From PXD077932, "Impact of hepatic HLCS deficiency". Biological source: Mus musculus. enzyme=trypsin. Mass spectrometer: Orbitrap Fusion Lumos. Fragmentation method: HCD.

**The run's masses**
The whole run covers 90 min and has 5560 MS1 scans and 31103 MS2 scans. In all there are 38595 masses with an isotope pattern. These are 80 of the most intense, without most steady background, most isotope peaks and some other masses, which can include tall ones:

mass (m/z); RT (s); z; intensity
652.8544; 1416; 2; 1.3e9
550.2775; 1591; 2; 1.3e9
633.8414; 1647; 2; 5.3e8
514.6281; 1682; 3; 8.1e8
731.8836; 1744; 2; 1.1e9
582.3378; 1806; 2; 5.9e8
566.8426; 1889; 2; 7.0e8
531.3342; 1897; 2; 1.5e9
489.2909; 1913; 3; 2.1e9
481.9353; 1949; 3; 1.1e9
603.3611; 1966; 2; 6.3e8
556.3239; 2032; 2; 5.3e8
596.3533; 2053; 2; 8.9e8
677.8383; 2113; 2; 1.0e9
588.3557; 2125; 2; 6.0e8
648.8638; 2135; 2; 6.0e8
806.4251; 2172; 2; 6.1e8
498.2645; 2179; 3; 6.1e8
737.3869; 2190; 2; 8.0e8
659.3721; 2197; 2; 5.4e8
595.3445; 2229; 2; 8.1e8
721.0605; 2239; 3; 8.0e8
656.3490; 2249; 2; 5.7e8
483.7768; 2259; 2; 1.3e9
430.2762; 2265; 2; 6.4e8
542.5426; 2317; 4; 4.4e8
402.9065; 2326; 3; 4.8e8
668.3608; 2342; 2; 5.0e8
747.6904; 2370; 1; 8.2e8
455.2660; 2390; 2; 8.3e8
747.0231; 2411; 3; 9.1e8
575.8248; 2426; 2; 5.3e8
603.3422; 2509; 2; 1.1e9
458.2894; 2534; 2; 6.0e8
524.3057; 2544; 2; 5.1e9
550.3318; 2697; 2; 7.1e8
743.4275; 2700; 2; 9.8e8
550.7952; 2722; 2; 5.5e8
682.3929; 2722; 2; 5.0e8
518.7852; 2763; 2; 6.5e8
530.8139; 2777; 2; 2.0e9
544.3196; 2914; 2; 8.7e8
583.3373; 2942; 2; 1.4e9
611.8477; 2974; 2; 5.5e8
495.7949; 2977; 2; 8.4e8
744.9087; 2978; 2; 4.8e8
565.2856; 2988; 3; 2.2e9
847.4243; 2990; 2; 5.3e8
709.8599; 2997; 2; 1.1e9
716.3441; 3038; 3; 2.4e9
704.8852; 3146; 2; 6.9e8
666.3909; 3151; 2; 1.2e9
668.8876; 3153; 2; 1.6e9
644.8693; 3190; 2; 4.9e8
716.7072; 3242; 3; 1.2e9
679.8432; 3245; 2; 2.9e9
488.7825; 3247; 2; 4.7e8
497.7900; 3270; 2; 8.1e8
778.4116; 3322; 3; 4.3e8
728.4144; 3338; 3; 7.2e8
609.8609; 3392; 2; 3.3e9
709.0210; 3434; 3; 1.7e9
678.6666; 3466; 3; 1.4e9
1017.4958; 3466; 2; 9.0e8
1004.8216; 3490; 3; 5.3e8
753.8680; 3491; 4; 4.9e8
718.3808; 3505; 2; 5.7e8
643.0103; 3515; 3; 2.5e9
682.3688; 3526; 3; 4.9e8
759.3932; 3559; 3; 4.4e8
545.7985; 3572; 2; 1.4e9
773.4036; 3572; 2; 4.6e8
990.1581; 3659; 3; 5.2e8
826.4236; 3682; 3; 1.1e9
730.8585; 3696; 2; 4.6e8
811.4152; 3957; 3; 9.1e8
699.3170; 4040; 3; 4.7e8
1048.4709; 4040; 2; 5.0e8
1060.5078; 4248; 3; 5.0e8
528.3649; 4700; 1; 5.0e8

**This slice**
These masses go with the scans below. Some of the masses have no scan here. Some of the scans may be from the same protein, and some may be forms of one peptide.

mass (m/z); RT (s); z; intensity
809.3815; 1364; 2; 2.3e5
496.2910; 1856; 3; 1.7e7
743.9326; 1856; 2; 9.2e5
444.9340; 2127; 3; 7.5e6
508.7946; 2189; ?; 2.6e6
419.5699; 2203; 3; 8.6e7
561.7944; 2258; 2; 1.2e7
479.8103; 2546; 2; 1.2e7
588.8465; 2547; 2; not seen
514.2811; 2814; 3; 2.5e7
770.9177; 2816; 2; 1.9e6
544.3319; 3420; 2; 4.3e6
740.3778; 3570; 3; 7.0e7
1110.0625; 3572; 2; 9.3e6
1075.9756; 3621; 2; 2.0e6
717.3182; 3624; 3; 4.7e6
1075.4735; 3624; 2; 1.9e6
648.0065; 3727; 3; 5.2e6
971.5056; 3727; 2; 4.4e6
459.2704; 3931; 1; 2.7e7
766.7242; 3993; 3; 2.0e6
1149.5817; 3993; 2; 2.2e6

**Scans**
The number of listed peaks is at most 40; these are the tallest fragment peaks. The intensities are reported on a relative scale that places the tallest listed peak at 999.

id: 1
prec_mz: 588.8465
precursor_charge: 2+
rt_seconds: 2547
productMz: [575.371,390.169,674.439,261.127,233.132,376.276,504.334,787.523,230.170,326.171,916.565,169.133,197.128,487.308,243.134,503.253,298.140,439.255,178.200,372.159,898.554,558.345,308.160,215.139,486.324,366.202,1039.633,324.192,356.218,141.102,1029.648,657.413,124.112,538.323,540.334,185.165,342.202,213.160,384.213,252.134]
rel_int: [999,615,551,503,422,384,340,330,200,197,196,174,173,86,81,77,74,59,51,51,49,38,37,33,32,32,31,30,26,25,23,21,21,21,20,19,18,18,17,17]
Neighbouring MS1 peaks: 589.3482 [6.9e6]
Sequence: M(ox)LELVAQK(tmt)
Assignment confidence: 99%
From: UBX domain-containing protein 1 (Ubxn1, Q922Y1)
Peak annotations: 185.165 (int. LV-CO), 197.128 (b2-CH4SO), 213.160 (int. LV), 215.139 (int. LE-CO), 230.170 (whole tag), 233.132 (a2), 243.134 (int. LE), 261.127 (b2), 324.192 (int. ELV-H2O), 326.171 (b3-CH4SO), 342.202 (int. ELV), 356.218 (int. LEL), 372.159 (b3-H2O), 376.276 (y1), 390.169 (b3), 439.255 (b4-CH4SO), 486.324 (y2-H2O), 487.308 (y2-NH3), 503.253 (b4), 504.334 (y2), 538.323 (b5-CH4SO), 558.345 (y3-NH3), 575.371 (y3), 657.413 (y4-NH3), 674.439 (y4), 787.523 (y5), 898.554 (y6-H2O), 916.565 (y6), 1029.648 (y7)

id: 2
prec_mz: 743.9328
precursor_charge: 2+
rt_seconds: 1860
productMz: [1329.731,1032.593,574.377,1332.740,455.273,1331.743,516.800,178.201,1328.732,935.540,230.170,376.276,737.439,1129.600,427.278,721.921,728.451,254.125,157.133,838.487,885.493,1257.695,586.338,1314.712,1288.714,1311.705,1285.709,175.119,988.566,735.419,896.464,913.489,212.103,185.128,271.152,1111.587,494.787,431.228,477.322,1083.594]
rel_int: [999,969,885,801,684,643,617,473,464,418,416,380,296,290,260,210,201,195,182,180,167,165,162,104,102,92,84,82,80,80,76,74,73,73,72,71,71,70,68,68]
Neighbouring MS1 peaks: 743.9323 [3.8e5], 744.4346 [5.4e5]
Sequence: ALNRPPTYPTK(tmt)
Assignment confidence: 99%
From: Eukaryotic translation initiation factor 5 (Eif5, P59325)
Peak annotations: 157.133 (a2), 185.128 (b2), 230.170 (whole tag), 271.152 (int. NR), 376.276 (y1), 427.278 (a4), 455.273 (b4), 477.322 (y2), 516.800 (y7²⁺), 574.377 (y3), 586.338 (y8-NH3²⁺), 735.419 (prec-NH3²⁺), 737.439 (y4), 838.487 (y5), 885.493 (a8), 896.464 (b8-NH3), 913.489 (b8), 935.540 (y6), 1032.593 (y7), 1083.594 (a10), 1111.587 (b10), 1285.709 (y9-NH3)

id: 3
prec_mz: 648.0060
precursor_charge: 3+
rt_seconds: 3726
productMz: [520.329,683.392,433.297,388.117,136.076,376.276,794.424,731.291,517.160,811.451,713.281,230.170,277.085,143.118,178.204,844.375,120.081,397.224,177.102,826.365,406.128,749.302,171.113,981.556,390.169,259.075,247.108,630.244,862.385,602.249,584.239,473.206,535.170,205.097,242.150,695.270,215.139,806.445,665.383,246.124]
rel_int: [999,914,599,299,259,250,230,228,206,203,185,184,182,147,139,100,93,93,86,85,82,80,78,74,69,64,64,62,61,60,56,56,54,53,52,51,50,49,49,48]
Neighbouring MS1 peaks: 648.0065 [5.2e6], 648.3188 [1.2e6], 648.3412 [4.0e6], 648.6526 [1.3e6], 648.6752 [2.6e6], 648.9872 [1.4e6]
Sequence: EEM(ox)ELTLVGLQYSGK(tmt)
Assignment confidence: 95%
From: ADP-ribosylation factor-like protein 8B (Arl8b, Q9CQW2) (or a close relative)
Peak annotations: 136.076 (imm Y), 143.118 (int. GL-CO), 171.113 (int. GL), 215.139 (int. LT), 230.170 (whole tag), 242.150 (int. LQ), 259.075 (int. EM(ox)-H2O), 277.085 (int. EM(ox)), 376.276 (y1), 388.117 (b3-H2O), 390.169 (int. M(ox)EL), 397.224 (y5-H2O²⁺), 406.128 (b3), 433.297 (y2), 517.160 (b4-H2O), 520.329 (y3), 535.170 (b4), 630.244 (b5-H2O), 665.383 (y4-H2O), 683.392 (y4), 731.291 (b6-H2O), 749.302 (b6), 794.424 (y5-NH3), 811.451 (y5), 844.375 (b7-H2O), 862.385 (b7), 981.556 (y7)

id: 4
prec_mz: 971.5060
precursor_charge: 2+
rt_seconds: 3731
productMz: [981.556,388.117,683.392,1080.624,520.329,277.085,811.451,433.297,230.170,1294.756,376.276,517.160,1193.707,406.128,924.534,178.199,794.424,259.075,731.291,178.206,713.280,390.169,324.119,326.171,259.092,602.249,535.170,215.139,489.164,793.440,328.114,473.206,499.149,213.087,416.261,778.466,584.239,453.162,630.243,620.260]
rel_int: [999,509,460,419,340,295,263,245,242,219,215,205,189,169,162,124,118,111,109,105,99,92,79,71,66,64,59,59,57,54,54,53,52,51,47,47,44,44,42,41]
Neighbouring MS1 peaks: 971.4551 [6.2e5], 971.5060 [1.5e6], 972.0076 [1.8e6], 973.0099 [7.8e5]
Same neutral mass as scan 3, at another charge and at about the same time. Recurring here: scan 3's b3, b4, y1, y2, y3, y4, y5 and y7.
Sequence: EEM(ox)ELTLVGLQYSGK(tmt)
Assignment confidence: 99%
From: ADP-ribosylation factor-like protein 8B (Arl8b, Q9CQW2) (or a close relative)
Peak annotations: 215.139 (int. LT), 230.170 (whole tag), 259.075 (int. EM(ox)-H2O), 259.092 (b2), 277.085 (int. EM(ox)), 376.276 (y1), 388.117 (b3-H2O), 390.169 (int. M(ox)EL), 406.128 (b3), 433.297 (y2), 517.160 (b4-H2O), 520.329 (y3), 535.170 (b4), 630.243 (b5-H2O), 683.392 (y4), 731.291 (b6-H2O), 793.440 (y5-H2O), 794.424 (y5-NH3), 811.451 (y5), 924.534 (y6), 981.556 (y7), 1080.624 (y8), 1193.707 (y9), 1294.756 (y10)

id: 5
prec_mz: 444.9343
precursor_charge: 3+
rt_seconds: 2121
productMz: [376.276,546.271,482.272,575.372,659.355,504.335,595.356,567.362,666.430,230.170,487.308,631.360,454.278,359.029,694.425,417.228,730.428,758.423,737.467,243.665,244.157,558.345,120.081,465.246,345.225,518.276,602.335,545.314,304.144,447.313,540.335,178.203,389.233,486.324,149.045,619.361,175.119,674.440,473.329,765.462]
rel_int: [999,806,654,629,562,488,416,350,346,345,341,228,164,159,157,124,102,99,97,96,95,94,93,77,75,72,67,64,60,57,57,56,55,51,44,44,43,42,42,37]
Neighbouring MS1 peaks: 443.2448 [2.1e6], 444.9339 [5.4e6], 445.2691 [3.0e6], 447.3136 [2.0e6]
Against scan 1, the neutral mass is about 156.10 Da heavier. Recurring here: that scan's y1, y2, y3 and y4. Shifted by that mass: that scan's b2 to 417.228 (b3 here), b3 to 546.271 (b4 here), b4 to 659.355 (b5 here).
Sequence: RM(ox)LELVAQK(tmt)
Assignment confidence: 99%
From: UBX domain-containing protein 1 (Ubxn1, Q922Y1)
Peak annotations: 230.170 (whole tag), 244.157 (y2-NH3²⁺), 304.144 (b2), 376.276 (y1), 389.233 (a3), 417.228 (b3), 482.272 (b4-CH4SO), 486.324 (y2-H2O), 487.308 (y2-NH3), 504.335 (y2), 518.276 (a4), 546.271 (b4), 558.345 (y3-NH3), 575.372 (y3), 595.356 (b5-CH4SO), 631.360 (a5), 659.355 (b5), 674.440 (y4), 694.425 (b6-CH4SO), 730.428 (a6), 758.423 (b6), 765.462 (b7-CH4SO)

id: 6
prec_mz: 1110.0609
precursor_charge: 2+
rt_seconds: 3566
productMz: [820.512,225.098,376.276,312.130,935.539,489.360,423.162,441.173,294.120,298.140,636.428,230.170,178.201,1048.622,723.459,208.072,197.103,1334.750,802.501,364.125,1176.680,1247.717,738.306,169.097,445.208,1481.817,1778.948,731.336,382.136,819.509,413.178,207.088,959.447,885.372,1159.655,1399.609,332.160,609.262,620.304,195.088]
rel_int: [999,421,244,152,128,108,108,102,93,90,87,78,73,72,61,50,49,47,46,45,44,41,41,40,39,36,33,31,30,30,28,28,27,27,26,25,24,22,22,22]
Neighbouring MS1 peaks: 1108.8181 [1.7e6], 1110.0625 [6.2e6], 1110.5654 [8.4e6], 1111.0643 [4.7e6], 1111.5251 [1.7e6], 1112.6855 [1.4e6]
Sequence: SHSEPAEFSAQLDPSFIK(tmt)
Assignment confidence: 99%
From: 3-mercaptopyruvate sulfurtransferase (Mpst, Q99J99)
Peak annotations: 169.097 (int. PA), 197.103 (a2), 207.088 (b2-H2O), 225.098 (b2), 230.170 (whole tag), 294.120 (b3-H2O), 298.140 (int. EPA), 312.130 (b3), 332.160 (int. PSF), 376.276 (y1), 413.178 (a4), 423.162 (b4-H2O), 441.173 (b4), 445.208 (int. PAEF), 489.360 (y2), 609.262 (b6), 636.428 (y3), 723.459 (y4), 738.306 (b7), 802.501 (y5-H2O), 820.512 (y5), 885.372 (b8), 935.539 (y6), 1048.622 (y7), 1159.655 (y8-NH3), 1176.680 (y8), 1247.717 (y9), 1334.750 (y10), 1399.609 (b13), 1481.817 (y11), 1778.948 (y14)

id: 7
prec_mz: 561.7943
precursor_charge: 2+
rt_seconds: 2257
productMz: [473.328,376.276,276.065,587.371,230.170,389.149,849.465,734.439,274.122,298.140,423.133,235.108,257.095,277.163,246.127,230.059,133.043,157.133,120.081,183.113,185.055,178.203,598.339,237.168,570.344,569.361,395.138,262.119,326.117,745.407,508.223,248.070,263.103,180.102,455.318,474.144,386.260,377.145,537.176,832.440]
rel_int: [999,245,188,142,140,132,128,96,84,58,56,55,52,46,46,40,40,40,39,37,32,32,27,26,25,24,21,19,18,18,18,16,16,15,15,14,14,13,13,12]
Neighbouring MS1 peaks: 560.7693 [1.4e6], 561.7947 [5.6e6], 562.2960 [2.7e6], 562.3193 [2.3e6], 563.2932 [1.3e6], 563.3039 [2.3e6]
Sequence: LC(cam)DFNPK(tmt)
Assignment confidence: 99%
From: Clathrin light chain A (Clta, O08585) (or a close relative)
Peak annotations: 120.081 (imm F), 133.043 (imm C(cam)), 230.170 (whole tag), 235.108 (int. DF-CO), 246.127 (a2), 248.070 (int. C(cam)D-CO), 262.119 (int. FN), 263.103 (int. DF), 274.122 (b2), 276.065 (int. C(cam)D), 376.276 (y1), 377.145 (int. DFN), 389.149 (b3), 423.133 (int. C(cam)DF), 455.318 (y2-H2O), 473.328 (y2), 537.176 (int. C(cam)DFN), 569.361 (y3-H2O), 570.344 (y3-NH3), 587.371 (y3), 734.439 (y4), 832.440 (y5-NH3), 849.465 (y5)

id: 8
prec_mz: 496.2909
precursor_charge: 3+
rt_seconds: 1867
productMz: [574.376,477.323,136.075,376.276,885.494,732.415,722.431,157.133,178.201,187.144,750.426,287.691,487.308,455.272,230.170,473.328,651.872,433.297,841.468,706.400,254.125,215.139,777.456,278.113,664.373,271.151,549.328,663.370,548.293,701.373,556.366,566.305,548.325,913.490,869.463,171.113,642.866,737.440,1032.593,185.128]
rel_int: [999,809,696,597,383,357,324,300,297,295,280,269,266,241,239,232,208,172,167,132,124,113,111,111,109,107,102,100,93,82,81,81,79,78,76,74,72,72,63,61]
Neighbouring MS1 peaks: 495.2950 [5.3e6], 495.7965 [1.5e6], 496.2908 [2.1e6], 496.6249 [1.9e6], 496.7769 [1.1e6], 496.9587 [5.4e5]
The same neutral mass as scan 2, in a different charge state and at about the same time. Shared peaks include that scan's b2, b4, b8, y1, y2, y3, y4 and y7.
Sequence: ALNRPPTYPTK(tmt)
Assignment confidence: 99%
From: Eukaryotic translation initiation factor 5 (Eif5, P59325)
Peak annotations: 136.075 (imm Y), 157.133 (a2), 185.128 (b2), 230.170 (whole tag), 271.151 (int. NR), 287.691 (y3²⁺), 376.276 (y1), 455.272 (b4), 477.323 (y2), 556.366 (y3-H2O), 574.376 (y3), 642.866 (y9-H2O²⁺), 651.872 (y9²⁺), 722.431 (a7), 732.415 (b7-H2O), 737.440 (y4), 750.426 (b7), 885.494 (a8), 913.490 (b8), 1032.593 (y7)

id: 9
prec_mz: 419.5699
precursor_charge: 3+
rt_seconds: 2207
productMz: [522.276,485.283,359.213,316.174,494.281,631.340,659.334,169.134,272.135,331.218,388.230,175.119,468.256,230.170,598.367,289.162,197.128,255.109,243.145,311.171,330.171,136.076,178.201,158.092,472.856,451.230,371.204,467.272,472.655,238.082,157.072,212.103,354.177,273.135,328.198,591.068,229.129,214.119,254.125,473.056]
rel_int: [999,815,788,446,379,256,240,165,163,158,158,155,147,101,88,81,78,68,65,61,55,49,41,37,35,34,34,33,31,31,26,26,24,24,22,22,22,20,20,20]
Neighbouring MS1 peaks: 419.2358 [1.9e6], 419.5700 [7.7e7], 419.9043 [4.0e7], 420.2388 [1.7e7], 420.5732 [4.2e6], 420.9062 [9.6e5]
Sequence: (tmt)-EYHLPVNR
Assignment confidence: 99%
From: Galactose mutarotase (Galm, Q8K157)
Peak annotations: 136.076 (imm Y), 158.092 (y1-NH3), 169.134 (int. PV-CO), 175.119 (y1), 197.128 (int. PV), 214.119 (int. VN), 230.170 (whole tag), 243.145 (y4²⁺), 272.135 (y2-NH3), 289.162 (y2), 311.171 (int. PVN), 330.171 (b3²⁺), 331.218 (a1), 359.213 (b1), 371.204 (y3-NH3), 388.230 (y3), 467.272 (y4-H2O), 468.256 (y4-NH3), 485.283 (y4), 494.281 (a2), 522.276 (b2), 598.367 (y5), 631.340 (a3), 659.334 (b3)

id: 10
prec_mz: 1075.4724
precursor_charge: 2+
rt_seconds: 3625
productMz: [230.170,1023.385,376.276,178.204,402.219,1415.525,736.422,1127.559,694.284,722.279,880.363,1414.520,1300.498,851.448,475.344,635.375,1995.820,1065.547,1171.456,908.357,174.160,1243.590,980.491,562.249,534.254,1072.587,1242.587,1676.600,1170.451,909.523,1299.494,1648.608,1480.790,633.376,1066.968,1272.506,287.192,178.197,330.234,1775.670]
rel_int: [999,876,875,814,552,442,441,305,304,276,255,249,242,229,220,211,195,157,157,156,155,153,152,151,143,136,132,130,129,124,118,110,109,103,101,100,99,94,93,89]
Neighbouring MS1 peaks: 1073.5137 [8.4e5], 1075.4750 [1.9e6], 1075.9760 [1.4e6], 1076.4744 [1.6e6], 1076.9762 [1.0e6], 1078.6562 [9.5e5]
Sequence: (tmt)-GDC(cam)C(cam)WDFEDTC(cam)VK(tmt)
Assignment confidence: 99%
From: Ectonucleotide pyrophosphatase/phosphodiesterase family member 3 (Enpp3, Q6DYE8)
Peak annotations: 230.170 (whole tag), 287.192 (b1), 376.276 (y1), 402.219 (b2), 475.344 (y2), 534.254 (a3), 562.249 (b3), 635.375 (y3), 694.284 (a4), 722.279 (b4), 736.422 (y4), 851.448 (y5), 880.363 (a5), 908.357 (b5), 980.491 (y6), 1023.385 (b6), 1066.968 (prec-NH3²⁺), 1127.559 (y7), 1170.451 (b7), 1171.456 (b7 13C), 1242.587 (y8), 1243.590 (y8 13C), 1299.494 (b8), 1414.520 (b9)

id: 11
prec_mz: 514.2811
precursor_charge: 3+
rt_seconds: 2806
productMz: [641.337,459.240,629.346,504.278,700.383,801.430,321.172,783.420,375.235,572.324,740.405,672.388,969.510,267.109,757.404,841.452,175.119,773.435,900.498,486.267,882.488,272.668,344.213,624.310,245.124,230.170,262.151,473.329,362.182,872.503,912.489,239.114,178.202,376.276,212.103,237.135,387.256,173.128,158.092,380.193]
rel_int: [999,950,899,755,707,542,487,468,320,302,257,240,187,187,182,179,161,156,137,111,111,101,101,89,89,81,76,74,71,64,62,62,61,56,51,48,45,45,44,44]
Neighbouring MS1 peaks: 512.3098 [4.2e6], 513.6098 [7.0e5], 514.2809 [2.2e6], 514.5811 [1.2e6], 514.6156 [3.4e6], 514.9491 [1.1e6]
Sequence: (tmt)-NDIGATVHELSR
Assignment confidence: 99%
From: Phenylalanine-4-hydroxylase (Pah, P16331)
Peak annotations: 158.092 (y1-NH3), 175.119 (y1), 230.170 (whole tag), 237.135 (int. VH), 239.114 (int. HE-CO), 245.124 (y2-NH3), 262.151 (y2), 267.109 (int. HE), 321.172 (y5²⁺), 344.213 (b1), 362.182 (int. HEL-H2O), 375.235 (y3), 380.193 (int. HEL), 459.240 (b2), 486.267 (y4-H2O), 504.278 (y4), 572.324 (b3), 624.310 (y5-NH3), 629.346 (b4), 641.337 (y5), 672.388 (a5), 700.383 (b5), 740.405 (y6), 773.435 (a6), 783.420 (b6-H2O), 801.430 (b6), 841.452 (y7), 872.503 (a7), 882.488 (b7-H2O), 900.498 (b7), 912.489 (y8), 969.510 (y9)

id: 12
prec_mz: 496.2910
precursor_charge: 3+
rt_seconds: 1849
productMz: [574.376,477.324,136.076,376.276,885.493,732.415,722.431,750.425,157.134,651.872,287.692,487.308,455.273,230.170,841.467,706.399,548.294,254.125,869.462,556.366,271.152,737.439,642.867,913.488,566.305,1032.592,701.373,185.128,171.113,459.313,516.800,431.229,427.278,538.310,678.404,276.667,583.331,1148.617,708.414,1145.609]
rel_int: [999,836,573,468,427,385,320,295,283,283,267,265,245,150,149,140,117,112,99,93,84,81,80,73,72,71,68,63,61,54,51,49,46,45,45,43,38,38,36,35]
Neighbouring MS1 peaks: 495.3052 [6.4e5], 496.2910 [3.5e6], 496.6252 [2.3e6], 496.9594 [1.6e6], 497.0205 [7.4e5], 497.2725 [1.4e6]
Same neutral mass as scan 2, at another charge and at about the same time. Shared peaks include that scan's b4, b8, y1, y2, y3, y4, y7 and y7²⁺.
Sequence: ALNRPPTYPTK(tmt)
Assignment confidence: 99%
From: Eukaryotic translation initiation factor 5 (Eif5, P59325)
Peak annotations: 136.076 (imm Y), 157.134 (a2), 185.128 (b2), 230.170 (whole tag), 271.152 (int. NR), 276.667 (b5²⁺), 287.692 (y3²⁺), 376.276 (y1), 427.278 (a4), 455.273 (b4), 459.313 (y2-H2O), 477.324 (y2), 516.800 (y7²⁺), 556.366 (y3-H2O), 574.376 (y3), 642.867 (y9-H2O²⁺), 651.872 (y9²⁺), 708.414 (y10²⁺), 722.431 (a7), 732.415 (b7-H2O), 737.439 (y4), 750.425 (b7), 885.493 (a8), 913.488 (b8), 1032.592 (y7)

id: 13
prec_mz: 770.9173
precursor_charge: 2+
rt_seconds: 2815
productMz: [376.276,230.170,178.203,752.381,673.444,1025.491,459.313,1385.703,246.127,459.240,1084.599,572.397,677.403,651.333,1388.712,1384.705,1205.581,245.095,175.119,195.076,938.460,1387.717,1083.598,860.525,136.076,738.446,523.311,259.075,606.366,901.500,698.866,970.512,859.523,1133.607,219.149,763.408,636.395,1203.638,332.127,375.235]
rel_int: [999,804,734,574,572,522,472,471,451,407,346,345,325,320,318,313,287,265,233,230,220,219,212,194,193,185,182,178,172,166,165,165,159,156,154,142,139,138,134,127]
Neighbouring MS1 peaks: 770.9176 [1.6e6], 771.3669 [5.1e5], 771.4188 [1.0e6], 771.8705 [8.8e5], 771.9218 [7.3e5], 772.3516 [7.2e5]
The same neutral mass as scan 11, in a different charge state and at about the same time. Shared peaks include that scan's b2, y1 and y3.
Sequence: (tmt)-NDIGATVHELSR
Assignment confidence: 90%
From: Phenylalanine-4-hydroxylase (Pah, P16331)
Peak annotations: 175.119 (y1), 230.170 (whole tag), 375.235 (y3), 459.240 (b2)

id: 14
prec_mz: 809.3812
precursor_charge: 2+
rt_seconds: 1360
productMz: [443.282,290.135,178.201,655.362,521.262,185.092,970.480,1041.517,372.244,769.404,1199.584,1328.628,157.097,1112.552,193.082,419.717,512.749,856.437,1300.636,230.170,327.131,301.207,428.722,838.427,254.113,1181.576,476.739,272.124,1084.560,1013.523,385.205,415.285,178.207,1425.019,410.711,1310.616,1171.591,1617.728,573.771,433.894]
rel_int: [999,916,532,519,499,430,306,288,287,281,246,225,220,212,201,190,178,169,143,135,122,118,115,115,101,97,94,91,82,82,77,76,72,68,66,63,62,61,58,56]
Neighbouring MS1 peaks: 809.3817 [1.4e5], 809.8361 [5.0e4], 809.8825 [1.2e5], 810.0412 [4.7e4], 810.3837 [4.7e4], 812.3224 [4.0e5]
Sequence: (tmt)-AAAPDNSNAASEPSS
Assignment confidence: 99%
From: Selenide, water dikinase 2 (Sephs2, P97364)
Peak annotations: 157.097 (int. PS-CO), 185.092 (int. PS), 193.082 (y2), 230.170 (whole tag), 272.124 (y3-H2O), 290.135 (y3), 301.207 (b1), 327.131 (int. PDN), 372.244 (b2), 415.285 (a3), 443.282 (b3), 655.362 (b5), 769.404 (b6), 838.427 (b7-H2O), 856.437 (b7), 970.480 (b8), 1013.523 (a9), 1041.517 (b9), 1084.560 (a10), 1112.552 (b10), 1171.591 (a11), 1181.576 (b11-H2O), 1199.584 (b11), 1300.636 (a12), 1310.616 (b12-H2O), 1328.628 (b12)

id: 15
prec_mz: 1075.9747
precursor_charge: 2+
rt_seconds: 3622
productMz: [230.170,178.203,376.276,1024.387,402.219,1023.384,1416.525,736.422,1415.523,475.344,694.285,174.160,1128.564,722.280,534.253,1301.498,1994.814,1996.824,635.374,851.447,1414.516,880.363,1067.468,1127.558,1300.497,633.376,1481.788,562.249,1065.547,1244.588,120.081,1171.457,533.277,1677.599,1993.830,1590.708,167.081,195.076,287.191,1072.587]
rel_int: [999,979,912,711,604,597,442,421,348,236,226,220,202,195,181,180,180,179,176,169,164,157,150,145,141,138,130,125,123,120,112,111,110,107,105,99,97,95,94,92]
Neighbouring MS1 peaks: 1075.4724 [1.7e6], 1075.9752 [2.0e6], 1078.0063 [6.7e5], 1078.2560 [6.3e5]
Sequence: (tmt)-GDC(cam)C(cam)WDFEDTC(cam)VK(tmt) selected as M+1
Assignment confidence: 99%
From: Ectonucleotide pyrophosphatase/phosphodiesterase family member 3 (Enpp3, Q6DYE8)
Peak annotations: 120.081 (imm F), 230.170 (whole tag), 287.191 (b1), 376.276 (y1), 402.219 (b2), 475.344 (y2), 534.253 (a3), 562.249 (b3), 635.374 (y3), 694.285 (a4), 722.280 (b4), 736.422 (y4), 851.447 (y5), 1023.384 (b6), 1024.387 (b6 13C), 1127.558 (y7), 1128.564 (y7 13C), 1414.516 (b9), 1415.523 (b9 13C), 1416.525 (b9 13C2)

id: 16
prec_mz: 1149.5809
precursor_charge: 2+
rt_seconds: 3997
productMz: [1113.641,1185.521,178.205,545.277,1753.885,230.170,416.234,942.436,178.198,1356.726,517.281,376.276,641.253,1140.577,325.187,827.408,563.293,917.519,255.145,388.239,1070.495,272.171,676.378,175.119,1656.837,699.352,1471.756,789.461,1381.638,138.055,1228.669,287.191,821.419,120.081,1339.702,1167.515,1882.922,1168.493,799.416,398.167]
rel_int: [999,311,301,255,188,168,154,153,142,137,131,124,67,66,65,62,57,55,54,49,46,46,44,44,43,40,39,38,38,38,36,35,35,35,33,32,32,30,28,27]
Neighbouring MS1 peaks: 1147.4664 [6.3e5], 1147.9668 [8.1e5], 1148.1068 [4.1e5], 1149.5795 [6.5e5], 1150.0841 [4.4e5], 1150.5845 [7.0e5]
Sequence: (tmt)-GEEPGQDQDPVQLLSGFPR
Assignment confidence: 99%
From: UBX domain-containing protein 1 (Ubxn1, Q922Y1)
Peak annotations: 120.081 (imm F), 175.119 (y1), 230.170 (whole tag), 255.145 (y2-NH3), 272.171 (y2), 287.191 (b1), 325.187 (int. PVQ), 388.239 (a2), 398.167 (int. PGQD), 416.234 (b2), 517.281 (a3), 545.277 (b3), 563.293 (y5), 641.253 (int. PGQDQD), 676.378 (y6), 699.352 (b5), 789.461 (y7), 799.416 (a6), 827.408 (b6), 917.519 (y8), 942.436 (b7), 1070.495 (b8), 1113.641 (y10), 1140.577 (prec-H2O²⁺), 1167.515 (b9-H2O), 1168.493 (b9-NH3), 1185.521 (b9), 1228.669 (y11), 1339.702 (y12-NH3), 1356.726 (y12), 1381.638 (b11), 1471.756 (y13), 1656.837 (y15), 1753.885 (y16), 1882.922 (y17)

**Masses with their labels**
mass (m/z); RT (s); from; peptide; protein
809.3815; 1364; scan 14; (tmt)-AAAPDNSNAASEPSS; Sephs2
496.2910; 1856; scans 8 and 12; ALNRPPTYPTK(tmt); Eif5
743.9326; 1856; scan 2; ALNRPPTYPTK(tmt); Eif5
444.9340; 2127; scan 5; RM(ox)LELVAQK(tmt); Ubxn1
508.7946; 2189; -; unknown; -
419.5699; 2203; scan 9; (tmt)-EYHLPVNR; Galm
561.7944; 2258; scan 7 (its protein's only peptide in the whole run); LC(cam)DFNPK(tmt); Clta (or a close relative) (rests on one peptide)
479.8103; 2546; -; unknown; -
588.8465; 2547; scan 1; M(ox)LELVAQK(tmt); Ubxn1
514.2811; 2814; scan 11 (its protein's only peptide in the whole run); (tmt)-NDIGATVHELSR; Pah (rests on one peptide)
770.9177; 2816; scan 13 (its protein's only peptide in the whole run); (tmt)-NDIGATVHELSR; Pah (rests on one peptide)
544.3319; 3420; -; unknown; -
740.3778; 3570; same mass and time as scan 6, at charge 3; SHSEPAEFSAQLDPSFIK(tmt); Mpst
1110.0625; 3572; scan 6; SHSEPAEFSAQLDPSFIK(tmt); Mpst
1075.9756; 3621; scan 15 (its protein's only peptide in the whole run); (tmt)-GDC(cam)C(cam)WDFEDTC(cam)VK(tmt) selected as M+1; Enpp3 (rests on one peptide)
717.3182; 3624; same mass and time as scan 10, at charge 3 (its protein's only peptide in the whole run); (tmt)-GDC(cam)C(cam)WDFEDTC(cam)VK(tmt); Enpp3 (rests on one peptide)
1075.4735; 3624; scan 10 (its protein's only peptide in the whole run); (tmt)-GDC(cam)C(cam)WDFEDTC(cam)VK(tmt); Enpp3 (rests on one peptide)
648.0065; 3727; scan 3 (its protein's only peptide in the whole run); EEM(ox)ELTLVGLQYSGK(tmt); Arl8b (or a close relative) (rests on one peptide)
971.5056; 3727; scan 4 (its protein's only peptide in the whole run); EEM(ox)ELTLVGLQYSGK(tmt); Arl8b (or a close relative) (rests on one peptide)
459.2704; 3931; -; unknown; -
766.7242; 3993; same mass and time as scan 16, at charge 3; (tmt)-GEEPGQDQDPVQLLSGFPR; Ubxn1
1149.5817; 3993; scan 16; (tmt)-GEEPGQDQDPVQLLSGFPR; Ubxn1

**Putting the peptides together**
- Scans 1, 5 and 16: 3 peptides of UBX domain-containing protein 1 (Ubxn1, Q922Y1). These scans cover residues 97-105 and 248-266 of its 297 residues.